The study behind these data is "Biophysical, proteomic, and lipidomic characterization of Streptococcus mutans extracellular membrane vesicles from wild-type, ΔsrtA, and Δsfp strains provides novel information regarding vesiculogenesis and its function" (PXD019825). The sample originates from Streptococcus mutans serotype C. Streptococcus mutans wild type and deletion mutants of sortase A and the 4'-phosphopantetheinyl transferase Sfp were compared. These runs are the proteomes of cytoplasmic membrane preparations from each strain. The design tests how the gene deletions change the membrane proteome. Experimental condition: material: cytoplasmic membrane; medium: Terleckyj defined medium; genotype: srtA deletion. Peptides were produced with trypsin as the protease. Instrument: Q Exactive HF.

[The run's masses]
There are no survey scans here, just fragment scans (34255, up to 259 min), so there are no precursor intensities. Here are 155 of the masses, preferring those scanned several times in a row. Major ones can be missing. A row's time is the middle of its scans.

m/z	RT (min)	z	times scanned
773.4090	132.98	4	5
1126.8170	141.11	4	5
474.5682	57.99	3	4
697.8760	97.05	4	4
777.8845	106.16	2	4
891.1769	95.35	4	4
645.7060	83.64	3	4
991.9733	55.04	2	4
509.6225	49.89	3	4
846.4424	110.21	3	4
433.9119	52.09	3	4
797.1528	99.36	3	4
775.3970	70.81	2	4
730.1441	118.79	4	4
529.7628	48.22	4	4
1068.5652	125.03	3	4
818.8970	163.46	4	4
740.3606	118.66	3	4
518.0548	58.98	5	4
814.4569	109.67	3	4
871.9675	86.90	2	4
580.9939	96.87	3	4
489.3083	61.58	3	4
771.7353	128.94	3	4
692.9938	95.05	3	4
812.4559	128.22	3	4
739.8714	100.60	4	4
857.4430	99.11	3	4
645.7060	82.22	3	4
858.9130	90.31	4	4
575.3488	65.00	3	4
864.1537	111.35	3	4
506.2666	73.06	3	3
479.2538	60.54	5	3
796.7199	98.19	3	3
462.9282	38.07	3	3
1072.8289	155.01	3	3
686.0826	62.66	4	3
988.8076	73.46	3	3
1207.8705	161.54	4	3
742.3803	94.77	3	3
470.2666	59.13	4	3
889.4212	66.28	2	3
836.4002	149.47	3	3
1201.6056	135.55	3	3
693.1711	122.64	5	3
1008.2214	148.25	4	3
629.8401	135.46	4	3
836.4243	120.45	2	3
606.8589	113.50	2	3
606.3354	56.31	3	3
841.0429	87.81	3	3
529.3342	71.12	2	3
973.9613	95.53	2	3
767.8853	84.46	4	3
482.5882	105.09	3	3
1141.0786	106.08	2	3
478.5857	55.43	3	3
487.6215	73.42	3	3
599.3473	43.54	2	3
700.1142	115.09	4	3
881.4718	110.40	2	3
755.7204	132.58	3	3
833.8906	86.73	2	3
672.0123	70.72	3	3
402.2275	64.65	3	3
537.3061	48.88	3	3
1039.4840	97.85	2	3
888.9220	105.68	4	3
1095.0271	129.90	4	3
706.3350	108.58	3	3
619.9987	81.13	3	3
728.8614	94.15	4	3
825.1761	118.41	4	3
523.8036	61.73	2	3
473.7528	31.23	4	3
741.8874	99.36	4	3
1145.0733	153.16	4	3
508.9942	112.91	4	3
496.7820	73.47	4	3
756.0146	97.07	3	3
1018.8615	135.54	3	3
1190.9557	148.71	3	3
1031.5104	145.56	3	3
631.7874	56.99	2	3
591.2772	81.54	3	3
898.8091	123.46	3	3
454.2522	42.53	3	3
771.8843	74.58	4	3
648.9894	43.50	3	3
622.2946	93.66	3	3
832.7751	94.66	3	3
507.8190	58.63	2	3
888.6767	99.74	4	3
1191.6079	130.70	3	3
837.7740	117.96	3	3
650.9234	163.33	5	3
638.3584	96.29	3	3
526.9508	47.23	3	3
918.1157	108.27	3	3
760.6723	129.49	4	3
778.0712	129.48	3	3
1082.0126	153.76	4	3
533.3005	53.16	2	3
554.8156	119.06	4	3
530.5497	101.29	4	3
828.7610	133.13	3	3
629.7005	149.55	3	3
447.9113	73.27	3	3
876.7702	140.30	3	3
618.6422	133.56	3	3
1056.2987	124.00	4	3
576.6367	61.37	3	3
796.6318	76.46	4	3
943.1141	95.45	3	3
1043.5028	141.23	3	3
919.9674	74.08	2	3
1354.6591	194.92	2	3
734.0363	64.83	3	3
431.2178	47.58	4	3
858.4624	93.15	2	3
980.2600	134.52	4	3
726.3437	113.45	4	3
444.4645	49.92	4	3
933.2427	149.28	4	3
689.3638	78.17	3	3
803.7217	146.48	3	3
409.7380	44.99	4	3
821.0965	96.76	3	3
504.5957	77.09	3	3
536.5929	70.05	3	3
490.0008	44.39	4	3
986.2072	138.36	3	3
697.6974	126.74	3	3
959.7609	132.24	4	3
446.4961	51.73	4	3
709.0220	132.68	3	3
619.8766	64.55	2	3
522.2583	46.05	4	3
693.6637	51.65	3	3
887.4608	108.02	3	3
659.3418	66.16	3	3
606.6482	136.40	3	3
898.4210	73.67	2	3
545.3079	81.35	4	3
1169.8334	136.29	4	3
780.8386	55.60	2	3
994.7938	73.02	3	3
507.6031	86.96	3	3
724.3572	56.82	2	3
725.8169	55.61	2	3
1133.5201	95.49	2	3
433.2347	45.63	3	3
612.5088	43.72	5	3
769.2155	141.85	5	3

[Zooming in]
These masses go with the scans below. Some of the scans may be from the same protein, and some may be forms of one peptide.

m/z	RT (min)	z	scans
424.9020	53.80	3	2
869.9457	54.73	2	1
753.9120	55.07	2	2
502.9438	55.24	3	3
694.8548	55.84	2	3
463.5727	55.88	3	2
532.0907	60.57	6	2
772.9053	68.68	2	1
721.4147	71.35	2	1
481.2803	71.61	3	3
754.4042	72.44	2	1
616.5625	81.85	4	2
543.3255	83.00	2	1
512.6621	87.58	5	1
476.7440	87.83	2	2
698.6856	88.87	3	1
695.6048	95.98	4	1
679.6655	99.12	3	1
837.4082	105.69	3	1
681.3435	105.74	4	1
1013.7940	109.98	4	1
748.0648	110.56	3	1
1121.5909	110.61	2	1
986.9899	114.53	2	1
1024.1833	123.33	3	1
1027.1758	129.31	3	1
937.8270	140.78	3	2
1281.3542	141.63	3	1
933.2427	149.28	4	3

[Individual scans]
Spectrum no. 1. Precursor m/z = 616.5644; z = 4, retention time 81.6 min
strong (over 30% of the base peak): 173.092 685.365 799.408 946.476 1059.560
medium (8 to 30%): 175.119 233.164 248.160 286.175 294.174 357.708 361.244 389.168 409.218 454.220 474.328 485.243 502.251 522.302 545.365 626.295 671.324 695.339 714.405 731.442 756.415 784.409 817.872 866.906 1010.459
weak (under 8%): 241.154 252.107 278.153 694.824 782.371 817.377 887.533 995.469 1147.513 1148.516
Plausible peptides:
- NVRDWIHTNDHSTGVWAILTK, 0.90
Source protein: dTDP-glucose 4,6-dehydratase (rmlB, P95780)
Annotation: 248.160 (y(2)), 361.244 (y(3)), 474.328 (y(4)), 545.365 (y(5)), 731.442 (y(6)), 887.533 (y(8)), 485.243 (b(4)), 671.324 (b(5)), 784.409 (b(6)), 626.295 (b(10)++), 694.824 (b(11)++), 817.377 (b(14)++), 866.906 (b(15)++), 995.469 (b(17)++), 357.708 (y(6)-NH3++), 756.415 (a(6)), 817.872 (b(14)++ iso1)
Apparently also in the isolation window: NHHLIVLAEGVMHGEEFAAQMK/4 at m/z 616.06, with 252.107 (b(2)), 278.153 (y(2)), 389.168 (b(3)), 502.251 (b(4)), 714.405 (b(6)), 1010.459 (y(9)), 1147.513 (y(10))

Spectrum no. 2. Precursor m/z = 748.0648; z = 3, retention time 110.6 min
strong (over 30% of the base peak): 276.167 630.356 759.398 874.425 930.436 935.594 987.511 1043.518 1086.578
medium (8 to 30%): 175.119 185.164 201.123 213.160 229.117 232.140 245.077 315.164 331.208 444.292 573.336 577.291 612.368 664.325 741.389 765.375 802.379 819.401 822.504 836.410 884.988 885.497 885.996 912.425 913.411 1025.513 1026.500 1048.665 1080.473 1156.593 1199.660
Plausible peptides:
- VGTIMNADQIIVLDEGEIVGR, 0.98
Source protein: ABC transporter ATP-binding protein (IGS65_003645, A0AAX1K576)
Annotation: 175.119 (y(1)), 232.140 (y(2)), 331.208 (y(3)), 444.292 (y(4)), 573.336 (y(5)), 630.356 (y(6)), 759.398 (y(7)), 874.425 (y(8)), 987.511 (y(9)), 1086.578 (y(10)), 1199.660 (y(11)), 802.379 (b(8)), 930.436 (b(9)), 1043.518 (b(10)), 1156.593 (b(11)), 741.389 (y(7)-H2O), 912.425 (b(9)-H2O), 913.411 (b(9)-NH3), 1025.513 (b(10)-H2O), 1026.500 (b(10)-NH3), 185.164 (internal IV-CO), 201.123 (internal LD-CO), 213.160 (internal IV), 229.117 (internal LD), 245.077 (internal DE)
Apparently also in the isolation window: ALLKDAPLLILDEATSSVDTR/3 at m/z 747.75, with 276.167 (y(2)), 577.291 (y(5)), 612.368 (b(6)), 664.325 (y(6)), 765.375 (y(7)), 822.504 (b(8)), 836.410 (y(8)), 935.594 (b(9)), 1080.473 (y(10))

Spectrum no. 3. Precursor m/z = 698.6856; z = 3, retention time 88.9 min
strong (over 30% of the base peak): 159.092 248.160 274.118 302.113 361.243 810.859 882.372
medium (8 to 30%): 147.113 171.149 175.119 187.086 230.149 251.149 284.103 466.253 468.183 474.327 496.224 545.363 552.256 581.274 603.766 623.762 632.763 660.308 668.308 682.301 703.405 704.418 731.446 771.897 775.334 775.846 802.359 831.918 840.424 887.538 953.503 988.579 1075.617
Compared with scan 1, this peptide measures about 369.19 Da lighter. Shared peaks include scan 1's y(2), y(3), y(4), y(5), y(6) and y(8). Shifted by that mass, divided by the ion's charge: that scan's b(15)++ to 682.301 (b(12)++ here), b(17)++ to 810.859 (b(14)++ here).
Plausible peptides:
- DWIHTNDHSTGVWAILTK, 0.99
Source protein: dTDP-glucose 4,6-dehydratase (rmlB, P95780)
Annotation: 147.113 (y(1)), 248.160 (y(2)), 361.243 (y(3)), 474.327 (y(4)), 545.363 (y(5)), 731.446 (y(6)), 887.538 (y(8)), 988.579 (y(9)), 1075.617 (y(10)), 771.897 (y(14)++), 840.424 (y(15)++), 302.113 (b(2)), 552.256 (b(4)), 882.372 (b(7)), 632.763 (b(11)++), 682.301 (b(12)++), 775.334 (b(13)++), 810.859 (b(14)++), 230.149 (y(2)-H2O), 831.918 (y(15)-NH3++), 284.103 (b(2)-H2O), 623.762 (b(11)-H2O++), 802.359 (b(14)-NH3++), 274.118 (a(2)), 251.149 (internal IH), 468.183 (internal HTND), 159.092 (immonium W)

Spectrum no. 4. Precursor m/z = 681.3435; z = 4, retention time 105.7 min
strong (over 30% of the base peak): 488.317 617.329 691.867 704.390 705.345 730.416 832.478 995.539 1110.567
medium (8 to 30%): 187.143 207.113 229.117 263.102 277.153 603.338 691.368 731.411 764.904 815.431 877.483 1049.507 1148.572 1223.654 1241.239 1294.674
Plausible peptides:
- KPDIYIFDDSFSALDYKTDSLLR, 0.99
Source protein: ABC transporter ATP-binding protein (IGS65_003645, A0AAX1K576)
Annotation: 488.317 (y(4)), 603.338 (y(5)), 704.390 (y(6)), 832.478 (y(7)), 995.539 (y(8)), 1110.567 (y(9)), 1223.654 (y(10)), 691.368 (y(12)++), 764.904 (y(13)++), 617.329 (b(5)), 730.416 (b(6)), 877.483 (b(7)), 229.117 (internal DI), 263.102 (internal FD), 277.153 (internal IY)

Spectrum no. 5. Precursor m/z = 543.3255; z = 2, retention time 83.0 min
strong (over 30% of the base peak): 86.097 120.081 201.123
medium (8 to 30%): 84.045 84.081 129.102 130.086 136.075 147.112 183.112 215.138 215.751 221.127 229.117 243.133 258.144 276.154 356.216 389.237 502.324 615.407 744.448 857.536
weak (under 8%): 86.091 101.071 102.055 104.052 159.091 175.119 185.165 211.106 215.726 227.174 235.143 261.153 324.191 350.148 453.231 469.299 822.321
Plausible peptides:
- EVLELILEK, 0.99
Source protein: dTDP-glucose 4,6-dehydratase (rmlB, P95780)
Annotation: 147.112 (y(1)), 276.154 (y(2)), 389.237 (y(3)), 502.324 (y(4)), 615.407 (y(5)), 744.448 (y(6)), 857.536 (y(7)), 229.117 (b(2)), 129.102 (y(1)-H2O), 130.086 (y(1)-NH3), 258.144 (y(2)-H2O), 211.106 (b(2)-H2O), 324.191 (b(3)-H2O), 453.231 (b(4)-H2O), 102.055 (a(1)), 201.123 (a(2)), 215.138 (internal LE-CO), 227.174 (internal LI), 243.133 (internal LE), 356.216 (internal LEL), 469.299 (internal LELI), 84.045 (immonium E-H2O), 84.081 (immonium K-NH3), 86.097 (immonium L/I)

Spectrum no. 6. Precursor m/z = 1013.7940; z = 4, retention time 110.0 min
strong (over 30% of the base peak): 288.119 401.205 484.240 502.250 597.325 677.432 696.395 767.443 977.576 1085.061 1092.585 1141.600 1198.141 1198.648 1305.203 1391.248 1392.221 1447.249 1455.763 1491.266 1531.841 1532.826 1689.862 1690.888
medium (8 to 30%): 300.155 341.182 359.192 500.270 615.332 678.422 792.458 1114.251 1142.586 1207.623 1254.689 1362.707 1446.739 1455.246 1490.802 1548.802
Plausible peptides:
- TLTGELVASSLAQGDTILIENHVGTPVKDDGKDYLIIR, 0.90
Source protein: Co-chaperonin GroES (groES, A0AAX1K352)
Annotation: 677.432 (y(5)), 792.458 (y(6)), 977.576 (y(8)), 1092.585 (y(9)), 1207.623 (y(10)), 1531.841 (y(13)), 1085.061 (y(19)++), 1141.600 (y(20)++), 1198.141 (y(21)++), 1254.689 (y(22)++), 1305.203 (y(23)++), 1362.707 (y(24)++), 1391.248 (y(25)++), 1455.246 (y(26)++), 1490.802 (y(27)++), 502.250 (b(5)), 615.332 (b(6)), 1446.739 (y(26)-NH3++), 484.240 (b(5)-H2O), 597.325 (b(6)-H2O), 696.395 (b(7)-H2O), 767.443 (b(8)-H2O), 288.119 (internal TGE), 300.155 (internal GEL), 359.192 (internal ASSL), 1198.648 (y(21)++ iso1), 1447.249 (y(26)-NH3++ iso1)

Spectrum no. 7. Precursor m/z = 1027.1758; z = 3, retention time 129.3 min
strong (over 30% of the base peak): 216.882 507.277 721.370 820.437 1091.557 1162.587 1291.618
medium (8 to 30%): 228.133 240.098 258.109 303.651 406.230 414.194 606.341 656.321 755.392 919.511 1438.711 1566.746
Plausible peptides: no confident match

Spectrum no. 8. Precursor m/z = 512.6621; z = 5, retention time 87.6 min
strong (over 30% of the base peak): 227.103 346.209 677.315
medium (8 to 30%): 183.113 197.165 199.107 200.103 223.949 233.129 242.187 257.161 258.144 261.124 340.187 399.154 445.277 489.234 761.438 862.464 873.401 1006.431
Plausible peptides:
- KLPYLDIHSFQHDIYDEVAQK, 0.60
Source protein: Aminotransferase (SMU_376, Q8DVT9), if the peptide is right
Annotation: 346.209 (y(3)), 445.277 (y(4)), 242.187 (b(2)), 257.161 (y(2)-H2O), 258.144 (y(2)-NH3), 489.234 (internal PYLD)

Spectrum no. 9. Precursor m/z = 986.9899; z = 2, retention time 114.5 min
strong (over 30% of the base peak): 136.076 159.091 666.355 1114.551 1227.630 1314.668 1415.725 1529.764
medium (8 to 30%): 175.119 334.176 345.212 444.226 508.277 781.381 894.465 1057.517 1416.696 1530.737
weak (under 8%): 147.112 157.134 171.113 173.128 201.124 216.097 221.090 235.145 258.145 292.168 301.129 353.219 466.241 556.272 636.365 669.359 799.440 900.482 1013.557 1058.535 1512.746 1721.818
Plausible peptides:
- SGLWNTSLGYIDSLYQR, 0.99
Source protein: Aminotransferase (SMU_376, Q8DVT9)
Annotation: 175.119 (y(1)), 466.241 (y(3)), 666.355 (y(5)), 781.381 (y(6)), 894.465 (y(7)), 1057.517 (y(8)), 1114.551 (y(9)), 1227.630 (y(10)), 1314.668 (y(11)), 1415.725 (y(12)), 1529.764 (y(13)), 258.145 (b(3)), 444.226 (b(4)), 1512.746 (y(13)-NH3), 173.128 (internal SL-CO), 201.124 (internal SL), 216.097 (internal NT), 221.090 (internal GY), 301.129 (internal WN), 136.076 (immonium Y), 159.091 (immonium W)
Apparently also in the isolation window: LGYVSLEFAQQSNDDYLLTYKYPTK/3 at m/z 986.15, with 147.112 (y(1)), 171.113 (b(2)), 334.176 (b(3)), 345.212 (y(3)), 508.277 (y(4)), 799.440 (y(6)), 900.482 (y(7))

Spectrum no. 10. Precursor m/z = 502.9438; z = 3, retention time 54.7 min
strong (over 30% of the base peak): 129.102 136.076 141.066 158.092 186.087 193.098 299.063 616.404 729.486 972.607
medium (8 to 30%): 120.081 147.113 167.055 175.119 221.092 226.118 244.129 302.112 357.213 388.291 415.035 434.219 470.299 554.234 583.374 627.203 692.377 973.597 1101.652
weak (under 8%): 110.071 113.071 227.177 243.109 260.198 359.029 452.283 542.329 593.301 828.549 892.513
Plausible peptides:
- NAGYEGSVIIDKLK, 0.99
Source protein: Chaperonin GroEL (groEL, Q8CWW6)
Annotation: 147.113 (y(1)), 260.198 (y(2)), 388.291 (y(3)), 616.404 (y(5)), 729.486 (y(6)), 828.549 (y(7)), 972.607 (y(9)), 1101.652 (y(10)), 186.087 (b(2)), 243.109 (b(3)), 129.102 (y(1)-H2O), 542.329 (y(10)-H2O++), 158.092 (a(2)), 193.098 (internal GY-CO), 221.092 (internal GY), 227.177 (internal II), 244.129 (internal DK), 357.213 (internal IDK), 470.299 (internal IIDK), 136.076 (immonium Y)

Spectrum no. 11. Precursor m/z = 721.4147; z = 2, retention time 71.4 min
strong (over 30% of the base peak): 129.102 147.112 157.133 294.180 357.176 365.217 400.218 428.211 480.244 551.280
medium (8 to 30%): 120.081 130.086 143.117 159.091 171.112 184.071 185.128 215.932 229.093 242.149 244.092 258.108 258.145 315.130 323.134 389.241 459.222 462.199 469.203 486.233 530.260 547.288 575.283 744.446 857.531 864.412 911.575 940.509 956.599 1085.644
Compared with scan 5, the neutral mass is about 356.18 Da heavier. Recurring here: that scan's y(1), y(3), y(6) and y(7).
Plausible peptides:
- NNKEVLELILEK, 0.99
Source protein: dTDP-glucose 4,6-dehydratase (rmlB, P95780)
Annotation: 147.112 (y(1)), 389.241 (y(3)), 744.446 (y(6)), 857.531 (y(7)), 956.599 (y(8)), 1085.644 (y(9)), 229.093 (b(2)), 486.233 (b(4)), 940.509 (b(8)), 129.102 (y(1)-H2O), 130.086 (y(1)-NH3), 258.145 (y(2)-H2O), 469.203 (b(4)-NH3)

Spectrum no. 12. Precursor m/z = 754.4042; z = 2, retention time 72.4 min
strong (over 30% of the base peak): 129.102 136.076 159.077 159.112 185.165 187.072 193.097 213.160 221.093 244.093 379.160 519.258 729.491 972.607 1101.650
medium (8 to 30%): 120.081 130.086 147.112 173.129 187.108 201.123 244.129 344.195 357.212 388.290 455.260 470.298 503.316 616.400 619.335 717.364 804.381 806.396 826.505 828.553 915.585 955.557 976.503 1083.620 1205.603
Against scan 10, the neutral mass is about 0.98 Da heavier. Shared peaks include that scan's y(1), y(3), y(5), y(6), y(7), y(9) and y(10). Shifted by that mass: scan 10's b(2) to 187.072, b(3) to 244.093.
Plausible peptides:
- N[Deamidated]AGYEGSVIIDKLK, 0.98
Source protein: Chaperonin GroEL (groEL, Q8CWW6)
Annotation: 147.112 (y(1)), 388.290 (y(3)), 503.316 (y(4)), 616.400 (y(5)), 729.491 (y(6)), 828.553 (y(7)), 915.585 (y(8)), 972.607 (y(9)), 1101.650 (y(10)), 187.072 (b(2)), 244.093 (b(3)), 129.102 (y(1)-H2O), 130.086 (y(1)-NH3), 159.077 (a(2)), 159.112 (internal SV-CO), 185.165 (internal VI-CO), 187.108 (internal SV), 193.097 (internal GY-CO), 213.160 (internal VI), 221.093 (internal GY), 244.129 (internal DK), 357.212 (internal IDK), 470.298 (internal IIDK), 136.076 (immonium Y)

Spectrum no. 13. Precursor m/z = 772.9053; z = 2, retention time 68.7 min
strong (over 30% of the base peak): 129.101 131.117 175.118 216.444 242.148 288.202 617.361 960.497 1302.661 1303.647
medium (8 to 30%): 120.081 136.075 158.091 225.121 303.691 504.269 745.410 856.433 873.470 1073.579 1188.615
Plausible peptides: no reliable match

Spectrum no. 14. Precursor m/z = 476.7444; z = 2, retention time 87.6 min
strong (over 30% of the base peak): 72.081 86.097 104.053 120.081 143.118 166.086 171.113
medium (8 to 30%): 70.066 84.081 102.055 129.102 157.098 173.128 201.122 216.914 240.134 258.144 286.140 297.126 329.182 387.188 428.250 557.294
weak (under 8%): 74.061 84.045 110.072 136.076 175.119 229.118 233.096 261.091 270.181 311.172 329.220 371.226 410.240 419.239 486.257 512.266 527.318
Plausible peptides: no reliable match

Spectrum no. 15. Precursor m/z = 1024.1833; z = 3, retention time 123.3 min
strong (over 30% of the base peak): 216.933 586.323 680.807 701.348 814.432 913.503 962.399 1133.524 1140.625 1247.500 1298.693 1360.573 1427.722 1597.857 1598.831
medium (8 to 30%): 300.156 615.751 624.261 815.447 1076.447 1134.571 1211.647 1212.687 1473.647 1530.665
Plausible peptides:
- TMEHFSTQNGNLLGLESANIVLDYYLK, 0.90
Source protein: Aminotransferase (SMU_376, Q8DVT9)
Annotation: 586.323 (y(4)), 701.348 (y(5)), 814.432 (y(6)), 913.503 (y(7)), 1140.625 (y(9)), 1211.647 (y(10)), 1298.693 (y(11)), 1427.722 (y(12)), 1597.857 (y(14)), 962.399 (b(8)), 1076.447 (b(9)), 1247.500 (b(11)), 624.261 (b(11)++), 1360.573 (b(12)), 680.807 (b(12)++), 615.751 (b(11)-NH3++), 300.156 (internal GLE)

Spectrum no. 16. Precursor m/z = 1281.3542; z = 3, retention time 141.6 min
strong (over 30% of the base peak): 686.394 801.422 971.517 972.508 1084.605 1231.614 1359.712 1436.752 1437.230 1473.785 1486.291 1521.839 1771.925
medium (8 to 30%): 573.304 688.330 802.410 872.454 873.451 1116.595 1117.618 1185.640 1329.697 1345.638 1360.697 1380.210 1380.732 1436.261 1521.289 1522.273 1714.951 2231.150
Plausible peptides:
- KAMLEDIAVLTGGTVITEDLGLELKDTTIDALGQAAR, 0.90
Source protein: Chaperonin GroEL (groEL, Q8CWW6)
Annotation: 686.394 (y(7)), 1116.595 (y(11)), 1231.614 (y(12)), 1359.712 (y(13)), 1714.951 (y(16)), 1771.925 (y(17)), 1436.261 (y(28)++), 573.304 (b(5)), 688.330 (b(6)), 801.422 (b(7)), 872.454 (b(8)), 971.517 (b(9)), 1084.605 (b(10)), 1185.640 (b(11))

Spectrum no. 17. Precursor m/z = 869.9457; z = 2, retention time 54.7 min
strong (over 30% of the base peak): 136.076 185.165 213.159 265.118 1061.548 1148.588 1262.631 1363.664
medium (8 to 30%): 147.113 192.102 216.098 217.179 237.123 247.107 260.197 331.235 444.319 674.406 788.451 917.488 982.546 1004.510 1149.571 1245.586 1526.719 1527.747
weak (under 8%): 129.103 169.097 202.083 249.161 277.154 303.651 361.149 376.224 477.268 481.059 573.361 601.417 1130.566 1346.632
Plausible peptides:
- VLYTNSGSENTELALK, 0.99
Source protein: Aminotransferase (SMU_376, Q8DVT9)
Annotation: 147.113 (y(1)), 260.197 (y(2)), 331.235 (y(3)), 444.319 (y(4)), 573.361 (y(5)), 674.406 (y(6)), 788.451 (y(7)), 917.488 (y(8)), 1004.510 (y(9)), 1061.548 (y(10)), 1148.588 (y(11)), 1262.631 (y(12)), 1363.664 (y(13)), 1526.719 (y(14)), 213.159 (b(2)), 376.224 (b(3)), 477.268 (b(4)), 129.103 (y(1)-H2O), 1130.566 (y(11)-H2O), 1245.586 (y(12)-NH3), 1346.632 (y(13)-NH3), 185.165 (a(2)), 202.083 (internal NS), 216.098 (internal TN), 237.123 (internal YT-CO), 247.107 (internal YT-H2O), 249.161 (internal LY-CO), 265.118 (internal YT), 277.154 (internal LY), 136.076 (immonium Y)

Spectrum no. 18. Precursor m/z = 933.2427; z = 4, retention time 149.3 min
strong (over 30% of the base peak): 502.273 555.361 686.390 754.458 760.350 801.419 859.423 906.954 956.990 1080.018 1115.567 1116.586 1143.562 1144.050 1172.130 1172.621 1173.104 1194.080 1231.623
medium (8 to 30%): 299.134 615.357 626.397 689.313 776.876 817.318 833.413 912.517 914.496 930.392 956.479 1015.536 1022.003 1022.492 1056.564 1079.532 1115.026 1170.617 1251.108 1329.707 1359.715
Compared with scan 16, the neutral mass is about 112.10 Da lighter. Recurring here: scan 16's y(7), y(11), y(12) and y(13). Shifted by that mass: scan 16's b(7) to 689.313 (b(6) here), b(8) to 760.350 (b(7) here), b(9) to 859.423 (b(8) here).
Plausible peptides:
- AM[Oxidation]LEDIAVLTGGTVITEDLGLELKDTTIDALGQAAR, 0.90
Source protein: Chaperonin GroEL (groEL, Q8CWW6)
Annotation: 502.273 (y(5)), 615.357 (y(6)), 686.390 (y(7)), 801.419 (y(8)), 914.496 (y(9)), 1015.536 (y(10)), 1116.586 (y(11)), 1231.623 (y(12)), 1359.715 (y(13)), 1115.567 (y(21)++), 1172.130 (y(22)++), 689.313 (b(6)), 760.350 (b(7)), 859.423 (b(8)), 1056.564 (y(20)-NH3++)

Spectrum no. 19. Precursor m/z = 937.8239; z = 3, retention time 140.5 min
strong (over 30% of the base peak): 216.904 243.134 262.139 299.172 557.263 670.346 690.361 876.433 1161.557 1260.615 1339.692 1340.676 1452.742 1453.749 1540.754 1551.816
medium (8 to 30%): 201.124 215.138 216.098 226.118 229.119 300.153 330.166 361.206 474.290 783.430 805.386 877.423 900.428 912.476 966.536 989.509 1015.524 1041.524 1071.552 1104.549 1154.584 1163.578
Plausible peptides:
- ANLEEILGDRVELVVGDIADSELVDK, 0.99
Source protein: dTDP-glucose 4,6-dehydratase (rmlB, P95780)
Annotation: 262.139 (y(2)), 361.206 (y(3)), 474.290 (y(4)), 690.361 (y(6)), 805.386 (y(7)), 876.433 (y(8)), 989.509 (y(9)), 1104.549 (y(10)), 1161.557 (y(11)), 1260.615 (y(12)), 1071.552 (y(20)++), 299.172 (b(3)), 557.263 (b(5)), 670.346 (b(6)), 783.430 (b(7)), 1339.692 (b(12)), 1452.742 (b(13)), 1551.816 (b(14)), 201.124 (internal VE-CO), 215.138 (internal LE-CO), 229.119 (internal VE), 243.134 (internal LE), 300.153 (internal DIA), 330.166 (internal SEL), 1453.749 (b(13) iso1)

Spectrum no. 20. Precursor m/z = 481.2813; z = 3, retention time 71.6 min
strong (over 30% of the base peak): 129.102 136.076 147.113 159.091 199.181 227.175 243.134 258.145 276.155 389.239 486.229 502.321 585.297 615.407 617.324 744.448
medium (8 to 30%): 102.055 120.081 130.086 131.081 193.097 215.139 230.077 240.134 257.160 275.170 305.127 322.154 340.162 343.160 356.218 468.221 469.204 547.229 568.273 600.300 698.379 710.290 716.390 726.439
Same neutral mass as scan 11, in a different charge state and at about the same time. The peaks in common include scan 11's b(4), y(1), y(3) and y(6).
Plausible peptides:
- NNKEVLELILEK, 0.99
Source protein: dTDP-glucose 4,6-dehydratase (rmlB, P95780)
Annotation: 147.113 (y(1)), 276.155 (y(2)), 389.239 (y(3)), 502.321 (y(4)), 615.407 (y(5)), 744.448 (y(6)), 486.229 (b(4)), 585.297 (b(5)), 698.379 (b(6)), 129.102 (y(1)-H2O), 130.086 (y(1)-NH3), 258.145 (y(2)-H2O), 726.439 (y(6)-H2O), 340.162 (b(3)-NH3), 468.221 (b(4)-H2O), 469.204 (b(4)-NH3), 568.273 (b(5)-NH3), 199.181 (internal LI-CO), 215.139 (internal LE-CO), 227.175 (internal LI), 243.134 (internal LE), 356.218 (internal LEL), 102.055 (immonium E)

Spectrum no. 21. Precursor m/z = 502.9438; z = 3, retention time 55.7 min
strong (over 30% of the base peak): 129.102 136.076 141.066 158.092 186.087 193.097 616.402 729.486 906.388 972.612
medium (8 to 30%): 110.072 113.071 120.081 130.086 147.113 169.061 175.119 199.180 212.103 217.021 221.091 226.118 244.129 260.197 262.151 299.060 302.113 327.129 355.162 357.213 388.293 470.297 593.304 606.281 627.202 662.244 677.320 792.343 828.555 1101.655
The same precursor as scan 10. Shared peaks include that scan's y(1), y(2), y(3), y(5), y(6), y(7), y(9) and y(10).
Plausible peptides:
- NAGYEGSVIIDKLK, 0.99
Source protein: Chaperonin GroEL (groEL, Q8CWW6)
Annotation: 147.113 (y(1)), 260.197 (y(2)), 388.293 (y(3)), 616.402 (y(5)), 729.486 (y(6)), 828.555 (y(7)), 972.612 (y(9)), 1101.655 (y(10)), 186.087 (b(2)), 129.102 (y(1)-H2O), 130.086 (y(1)-NH3), 169.061 (b(2)-NH3), 662.244 (b(7)-NH3), 158.092 (a(2)), 193.097 (internal GY-CO), 221.091 (internal GY), 244.129 (internal DK), 357.213 (internal IDK), 470.297 (internal IIDK), 136.076 (immonium Y)

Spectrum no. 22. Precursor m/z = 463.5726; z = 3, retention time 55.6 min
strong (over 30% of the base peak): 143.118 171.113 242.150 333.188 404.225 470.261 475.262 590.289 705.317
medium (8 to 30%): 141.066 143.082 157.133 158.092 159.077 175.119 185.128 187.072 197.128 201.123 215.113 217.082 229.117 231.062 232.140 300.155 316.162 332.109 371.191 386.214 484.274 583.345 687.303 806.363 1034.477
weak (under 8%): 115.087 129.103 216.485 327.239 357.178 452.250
Plausible peptides:
- VAALDLTDDAATGR, 0.99
Source protein: Chaperonin GroEL (groEL, Q8CWW6)
Annotation: 175.119 (y(1)), 232.140 (y(2)), 333.188 (y(3)), 404.225 (y(4)), 475.262 (y(5)), 590.289 (y(6)), 705.317 (y(7)), 806.363 (y(8)), 1034.477 (y(10)), 171.113 (b(2)), 242.150 (b(3)), 470.261 (b(5)), 583.345 (b(6)), 158.092 (y(1)-NH3), 215.113 (y(2)-NH3), 316.162 (y(3)-NH3), 386.214 (y(4)-H2O), 687.303 (y(7)-H2O), 452.250 (b(5)-H2O), 143.118 (a(2)), 115.087 (internal AA-CO), 141.066 (internal TG-H2O), 143.082 (internal AA), 157.133 (internal AL-CO), 159.077 (internal TG), 185.128 (internal AL), 187.072 (internal DA), 201.123 (internal LD-CO), 217.082 (internal TD), 229.117 (internal LD), 231.062 (internal DD), 300.155 (internal ALD), 332.109 (internal TDD), 371.191 (internal AALD)

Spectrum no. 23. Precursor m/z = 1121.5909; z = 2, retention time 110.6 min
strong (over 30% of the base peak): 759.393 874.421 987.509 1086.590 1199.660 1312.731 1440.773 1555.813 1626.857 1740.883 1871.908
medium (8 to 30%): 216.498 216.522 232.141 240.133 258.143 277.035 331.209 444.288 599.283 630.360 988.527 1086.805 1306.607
Same neutral mass as scan 2, at another charge and at about the same time. Recurring here: scan 2's y(3), y(4), y(6), y(7), y(8), y(9), y(10) and y(11).
Plausible peptides:
- VGTIMNADQIIVLDEGEIVGR, 0.99
Source protein: ABC transporter ATP-binding protein (IGS65_003645, A0AAX1K576)
Annotation: 232.141 (y(2)), 331.209 (y(3)), 444.288 (y(4)), 630.360 (y(6)), 759.393 (y(7)), 874.421 (y(8)), 987.509 (y(9)), 1086.590 (y(10)), 1199.660 (y(11)), 1312.731 (y(12)), 1440.773 (y(13)), 1555.813 (y(14)), 1626.857 (y(15)), 1740.883 (y(16)), 1871.908 (y(17)), 258.143 (b(3)), 240.133 (b(3)-H2O), 599.283 (b(6)-NH3)

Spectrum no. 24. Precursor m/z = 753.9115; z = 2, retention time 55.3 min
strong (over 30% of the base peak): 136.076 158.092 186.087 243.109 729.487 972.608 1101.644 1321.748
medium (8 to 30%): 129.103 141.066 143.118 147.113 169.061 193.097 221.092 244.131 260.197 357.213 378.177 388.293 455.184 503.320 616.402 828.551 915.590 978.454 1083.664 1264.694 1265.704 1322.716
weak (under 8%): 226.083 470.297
The same neutral mass as scan 10, at another charge. Recurring here: that scan's y(1), y(2), y(3), y(5), y(6), y(7), y(9) and y(10).
Plausible peptides:
- NAGYEGSVIIDKLK, 0.99
Source protein: Chaperonin GroEL (groEL, Q8CWW6)
Annotation: 147.113 (y(1)), 260.197 (y(2)), 388.293 (y(3)), 503.320 (y(4)), 616.402 (y(5)), 729.487 (y(6)), 828.551 (y(7)), 915.590 (y(8)), 972.608 (y(9)), 1101.644 (y(10)), 1264.694 (y(11)), 1321.748 (y(12)), 186.087 (b(2)), 243.109 (b(3)), 129.103 (y(1)-H2O), 169.061 (b(2)-NH3), 226.083 (b(3)-NH3), 158.092 (a(2)), 193.097 (internal GY-CO), 221.092 (internal GY), 244.131 (internal DK), 357.213 (internal IDK), 470.297 (internal IIDK), 136.076 (immonium Y), 1265.704 (y(11) iso1)

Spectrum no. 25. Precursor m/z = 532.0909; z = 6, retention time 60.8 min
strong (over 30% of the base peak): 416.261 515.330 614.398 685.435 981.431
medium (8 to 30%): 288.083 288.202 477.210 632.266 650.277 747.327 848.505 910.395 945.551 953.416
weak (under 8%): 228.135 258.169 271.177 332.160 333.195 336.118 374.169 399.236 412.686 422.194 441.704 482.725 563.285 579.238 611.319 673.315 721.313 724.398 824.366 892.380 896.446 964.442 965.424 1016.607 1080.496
Plausible peptides:
- FHHVSTDEVYGDLPLREDLPGHGEGPGEK, 0.60
Source protein: dTDP-glucose 4,6-dehydratase (rmlB, P95780), if the peptide is right
Annotation: 673.315 (y(7)), 964.442 (y(10)), 482.725 (y(10)++), 563.285 (y(16)+++), 422.194 (b(3)), 824.366 (b(7)), 412.686 (b(7)++), 953.416 (b(8)), 477.210 (b(8)++)
Apparently also in the isolation window: DGDYKAPYAVVQLR/3 at m/z 532.28, with 288.083 (b(3)), 288.202 (y(2)), 416.261 (y(3)), 515.330 (y(4)), 579.238 (b(5)), 614.398 (y(5)), 650.277 (b(6)), 685.435 (y(6)), 747.327 (b(7)), 910.395 (b(8)), 945.551 (y(8)), 981.431 (b(9)), 1080.496 (b(10))

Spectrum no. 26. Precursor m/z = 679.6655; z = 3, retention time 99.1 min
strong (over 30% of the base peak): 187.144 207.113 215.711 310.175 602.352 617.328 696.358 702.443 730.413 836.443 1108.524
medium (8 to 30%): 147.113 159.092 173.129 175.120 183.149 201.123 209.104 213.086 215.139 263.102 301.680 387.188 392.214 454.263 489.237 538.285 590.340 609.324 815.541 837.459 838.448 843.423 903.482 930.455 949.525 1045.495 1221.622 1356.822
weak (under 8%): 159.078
Compared with scan 4, this peptide measures about 685.37 Da lighter. Shared peaks include scan 4's b(5) and b(6). Moved by the same mass: scan 4's y(7) to 147.113 (y(1) here), y(8) to 310.175 (y(2) here), y(10) to 538.285 (y(4) here).
Plausible peptides:
- KPDIYIFDDSFSALDYK, 0.99
Source protein: ABC transporter ATP-binding protein (IGS65_003645, A0AAX1K576)
Annotation: 147.113 (y(1)), 310.175 (y(2)), 538.285 (y(4)), 609.324 (y(5)), 696.358 (y(6)), 843.423 (y(7)), 930.455 (y(8)), 1045.495 (y(9)), 454.263 (b(4)), 617.328 (b(5)), 730.413 (b(6)), 387.188 (internal SALD), 489.237 (internal PDIY)

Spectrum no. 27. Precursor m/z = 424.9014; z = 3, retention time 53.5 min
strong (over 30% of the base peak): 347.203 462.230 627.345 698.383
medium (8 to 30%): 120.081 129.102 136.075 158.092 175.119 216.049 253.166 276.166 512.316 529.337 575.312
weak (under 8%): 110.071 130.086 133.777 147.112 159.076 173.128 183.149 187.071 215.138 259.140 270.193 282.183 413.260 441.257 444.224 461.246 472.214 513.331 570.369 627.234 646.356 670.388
Plausible peptides:
- LRIEDALN[Deamidated]ATR, 0.98
Source protein: Chaperonin GroEL (groEL, Q8CWW6)
Annotation: 175.119 (y(1)), 276.166 (y(2)), 347.203 (y(3)), 462.230 (y(4)), 575.312 (y(5)), 646.356 (y(6)), 270.193 (b(2)), 512.316 (b(4)), 627.345 (b(5)), 698.383 (b(6)), 158.092 (y(1)-NH3), 259.140 (y(2)-NH3), 444.224 (y(4)-H2O), 253.166 (b(2)-NH3), 670.388 (a(6)), 159.076 (internal DA-CO), 187.071 (internal DA)

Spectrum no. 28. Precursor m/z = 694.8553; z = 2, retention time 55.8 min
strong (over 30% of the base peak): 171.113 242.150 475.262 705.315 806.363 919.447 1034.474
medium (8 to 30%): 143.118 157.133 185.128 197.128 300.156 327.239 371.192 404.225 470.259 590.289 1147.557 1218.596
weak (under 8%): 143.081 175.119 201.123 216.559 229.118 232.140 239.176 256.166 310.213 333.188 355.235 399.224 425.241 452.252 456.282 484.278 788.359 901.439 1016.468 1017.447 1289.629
Same neutral mass as scan 22, in a different charge state and at about the same time. Shared peaks include that scan's y(2), y(3), y(4), y(5), y(6), y(7), y(8) and y(10).
Plausible peptides:
- VAALDLTDDAATGR, 0.99
Source protein: Chaperonin GroEL (groEL, Q8CWW6)
Annotation: 175.119 (y(1)), 232.140 (y(2)), 333.188 (y(3)), 404.225 (y(4)), 475.262 (y(5)), 590.289 (y(6)), 705.315 (y(7)), 806.363 (y(8)), 919.447 (y(9)), 1034.474 (y(10)), 1147.557 (y(11)), 1218.596 (y(12)), 1289.629 (y(13)), 171.113 (b(2)), 242.150 (b(3)), 355.235 (b(4)), 470.259 (b(5)), 788.359 (y(8)-H2O), 901.439 (y(9)-H2O), 1016.468 (y(10)-H2O), 1017.447 (y(10)-NH3), 452.252 (b(5)-H2O), 143.118 (a(2)), 327.239 (a(4)), 143.081 (internal AA), 157.133 (internal AL-CO), 185.128 (internal AL), 201.123 (internal LD-CO), 229.118 (internal LD), 256.166 (internal AAL), 300.156 (internal ALD), 371.192 (internal AALD)

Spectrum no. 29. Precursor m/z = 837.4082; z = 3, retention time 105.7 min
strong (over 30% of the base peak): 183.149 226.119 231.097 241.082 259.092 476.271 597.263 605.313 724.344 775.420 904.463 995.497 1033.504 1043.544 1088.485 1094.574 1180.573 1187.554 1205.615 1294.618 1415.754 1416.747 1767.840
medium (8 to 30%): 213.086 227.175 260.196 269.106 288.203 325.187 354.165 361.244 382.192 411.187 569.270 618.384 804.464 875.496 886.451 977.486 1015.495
Plausible peptides:
- EELGWKPQFTNFEEGLEDTIK, 0.99
Source protein: dTDP-glucose 4,6-dehydratase (rmlB, P95780)
Annotation: 260.196 (y(2)), 361.244 (y(3)), 476.271 (y(4)), 605.313 (y(5)), 775.420 (y(7)), 904.463 (y(8)), 1033.504 (y(9)), 1180.573 (y(10)), 1294.618 (y(11)), 1767.840 (y(15)), 259.092 (b(2)), 886.451 (y(8)-H2O), 1015.495 (y(9)-H2O), 241.082 (b(2)-H2O), 354.165 (b(3)-H2O), 411.187 (b(4)-H2O), 597.263 (b(5)-H2O), 231.097 (a(2)), 226.119 (internal PQ)

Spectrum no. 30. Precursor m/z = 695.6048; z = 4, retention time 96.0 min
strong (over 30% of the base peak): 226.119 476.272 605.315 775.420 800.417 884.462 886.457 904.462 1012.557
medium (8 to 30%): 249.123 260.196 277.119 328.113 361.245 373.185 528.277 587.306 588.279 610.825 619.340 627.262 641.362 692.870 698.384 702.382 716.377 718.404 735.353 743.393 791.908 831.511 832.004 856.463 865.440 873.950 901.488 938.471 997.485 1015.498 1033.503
Relative to scan 29, this peptide measures about 269.19 Da heavier. Recurring here: scan 29's y(2), y(3), y(4), y(5), y(7), y(8) and y(9). Shifted by that mass: that scan's b(2) to 528.277 (b(4) here).
Plausible peptides:
- LREELGWKPQFTNFEEGLEDTIK, 0.99
Source protein: dTDP-glucose 4,6-dehydratase (rmlB, P95780)
Annotation: 260.196 (y(2)), 361.245 (y(3)), 476.272 (y(4)), 605.315 (y(5)), 718.404 (y(6)), 775.420 (y(7)), 904.462 (y(8)), 1033.503 (y(9)), 528.277 (b(4)), 641.362 (b(5)), 698.384 (b(6)), 884.462 (b(7)), 1012.557 (b(8)), 619.340 (b(10)++), 692.870 (b(11)++), 743.393 (b(12)++), 800.417 (b(13)++), 873.950 (b(14)++), 938.471 (b(15)++), 587.306 (y(5)-H2O), 886.457 (y(8)-H2O), 1015.498 (y(9)-H2O), 610.825 (b(10)-NH3++), 791.908 (b(13)-NH3++), 865.440 (b(14)-NH3++), 856.463 (a(7)), 226.119 (internal PQ), 249.123 (internal FT), 277.119 (internal FE), 373.185 (internal PQF), 588.279 (internal PQFTN)

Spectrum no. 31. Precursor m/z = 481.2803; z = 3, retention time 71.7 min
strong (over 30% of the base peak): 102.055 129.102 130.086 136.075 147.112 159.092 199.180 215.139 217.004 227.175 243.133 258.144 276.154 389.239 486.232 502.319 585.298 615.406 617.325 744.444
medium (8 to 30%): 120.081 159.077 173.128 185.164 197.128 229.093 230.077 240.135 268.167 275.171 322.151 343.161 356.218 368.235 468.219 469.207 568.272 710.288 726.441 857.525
Same precursor as scan 20 and at about the same time. Recurring here: scan 20's b(4), b(5), y(1), y(2), y(3), y(4), y(5) and y(6).
Plausible peptides:
- NNKEVLELILEK, 0.99
Source protein: dTDP-glucose 4,6-dehydratase (rmlB, P95780)
Annotation: 147.112 (y(1)), 276.154 (y(2)), 389.239 (y(3)), 502.319 (y(4)), 615.406 (y(5)), 744.444 (y(6)), 857.525 (y(7)), 229.093 (b(2)), 486.232 (b(4)), 585.298 (b(5)), 129.102 (y(1)-H2O), 130.086 (y(1)-NH3), 258.144 (y(2)-H2O), 726.441 (y(6)-H2O), 468.219 (b(4)-H2O), 469.207 (b(4)-NH3), 568.272 (b(5)-NH3), 199.180 (internal LI-CO), 215.139 (internal LE-CO), 227.175 (internal LI), 243.133 (internal LE), 356.218 (internal LEL), 102.055 (immonium E)

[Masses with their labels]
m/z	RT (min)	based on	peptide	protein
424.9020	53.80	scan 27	LRIEDALN[Deamidated]ATR	groEL
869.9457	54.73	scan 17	VLYTNSGSENTELALK	Aminotransferase (Q8DVT9)
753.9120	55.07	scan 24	NAGYEGSVIIDKLK	groEL
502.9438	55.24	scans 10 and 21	NAGYEGSVIIDKLK	groEL
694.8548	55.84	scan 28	VAALDLTDDAATGR	groEL
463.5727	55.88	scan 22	VAALDLTDDAATGR	groEL
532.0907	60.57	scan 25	FHHVSTDEVYGDLPLREDLPGHGEGPGEK (uncertain)	rmlB, if the peptide is right
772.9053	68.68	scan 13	not assigned	-
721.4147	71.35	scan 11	NNKEVLELILEK	rmlB
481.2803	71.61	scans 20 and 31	NNKEVLELILEK	rmlB
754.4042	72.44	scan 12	N[Deamidated]AGYEGSVIIDKLK	groEL
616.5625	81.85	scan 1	NVRDWIHTNDHSTGVWAILTK	rmlB
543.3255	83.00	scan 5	EVLELILEK	rmlB
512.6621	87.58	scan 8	KLPYLDIHSFQHDIYDEVAQK (uncertain)	Aminotransferase (Q8DVT9), if the peptide is right
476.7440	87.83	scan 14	not assigned	-
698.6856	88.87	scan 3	DWIHTNDHSTGVWAILTK	rmlB
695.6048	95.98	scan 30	LREELGWKPQFTNFEEGLEDTIK	rmlB
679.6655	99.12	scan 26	KPDIYIFDDSFSALDYK	ABC transporter ATP-binding protein (A0AAX1K576)
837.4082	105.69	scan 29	EELGWKPQFTNFEEGLEDTIK	rmlB
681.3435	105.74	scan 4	KPDIYIFDDSFSALDYKTDSLLR	ABC transporter ATP-binding protein (A0AAX1K576)
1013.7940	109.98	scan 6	TLTGELVASSLAQGDTILIENHVGTPVKDDGKDYLIIR	groES
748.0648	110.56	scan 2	VGTIMNADQIIVLDEGEIVGR	ABC transporter ATP-binding protein (A0AAX1K576)
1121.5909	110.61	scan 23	VGTIMNADQIIVLDEGEIVGR	ABC transporter ATP-binding protein (A0AAX1K576)
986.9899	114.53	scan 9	SGLWNTSLGYIDSLYQR	Aminotransferase (Q8DVT9)
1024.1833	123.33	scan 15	TMEHFSTQNGNLLGLESANIVLDYYLK	Aminotransferase (Q8DVT9)
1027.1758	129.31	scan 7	not assigned	-
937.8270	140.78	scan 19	ANLEEILGDRVELVVGDIADSELVDK	rmlB
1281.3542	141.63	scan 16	KAMLEDIAVLTGGTVITEDLGLELKDTTIDALGQAAR	groEL
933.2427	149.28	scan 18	AM[Oxidation]LEDIAVLTGGTVITEDLGLELKDTTIDALGQAAR	groEL

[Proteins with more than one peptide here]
- Scans 1, 3, 5, 11, 19, 20, 29, 30 and 31: 7 peptides of dTDP-glucose 4,6-dehydratase (rmlB, P95780). These scans cover residues 46-71, 223-243, 259-270 and 298-320 of its 348 residues. Scan 25 may belong here too.
- Scans 2, 4, 23 and 26: 3 peptides of ABC transporter ATP-binding protein (IGS65_003645, A0AAX1K576). These scans cover residues 488-510 and 529-549 of its 578 residues.
- Scans 9, 15 and 17: 3 peptides of Aminotransferase (SMU_376, Q8DVT9). These scans cover residues 42-58, 102-117 and 288-314 of its 412 residues. Scan 8 may belong here too.
- Scans 10, 12, 16, 18, 21, 22, 24, 27 and 28: 5 peptides of Chaperonin GroEL (groEL, Q8CWW6). These scans cover residues 284-320, 392-402, 424-437 and 454-467 of its 542 residues.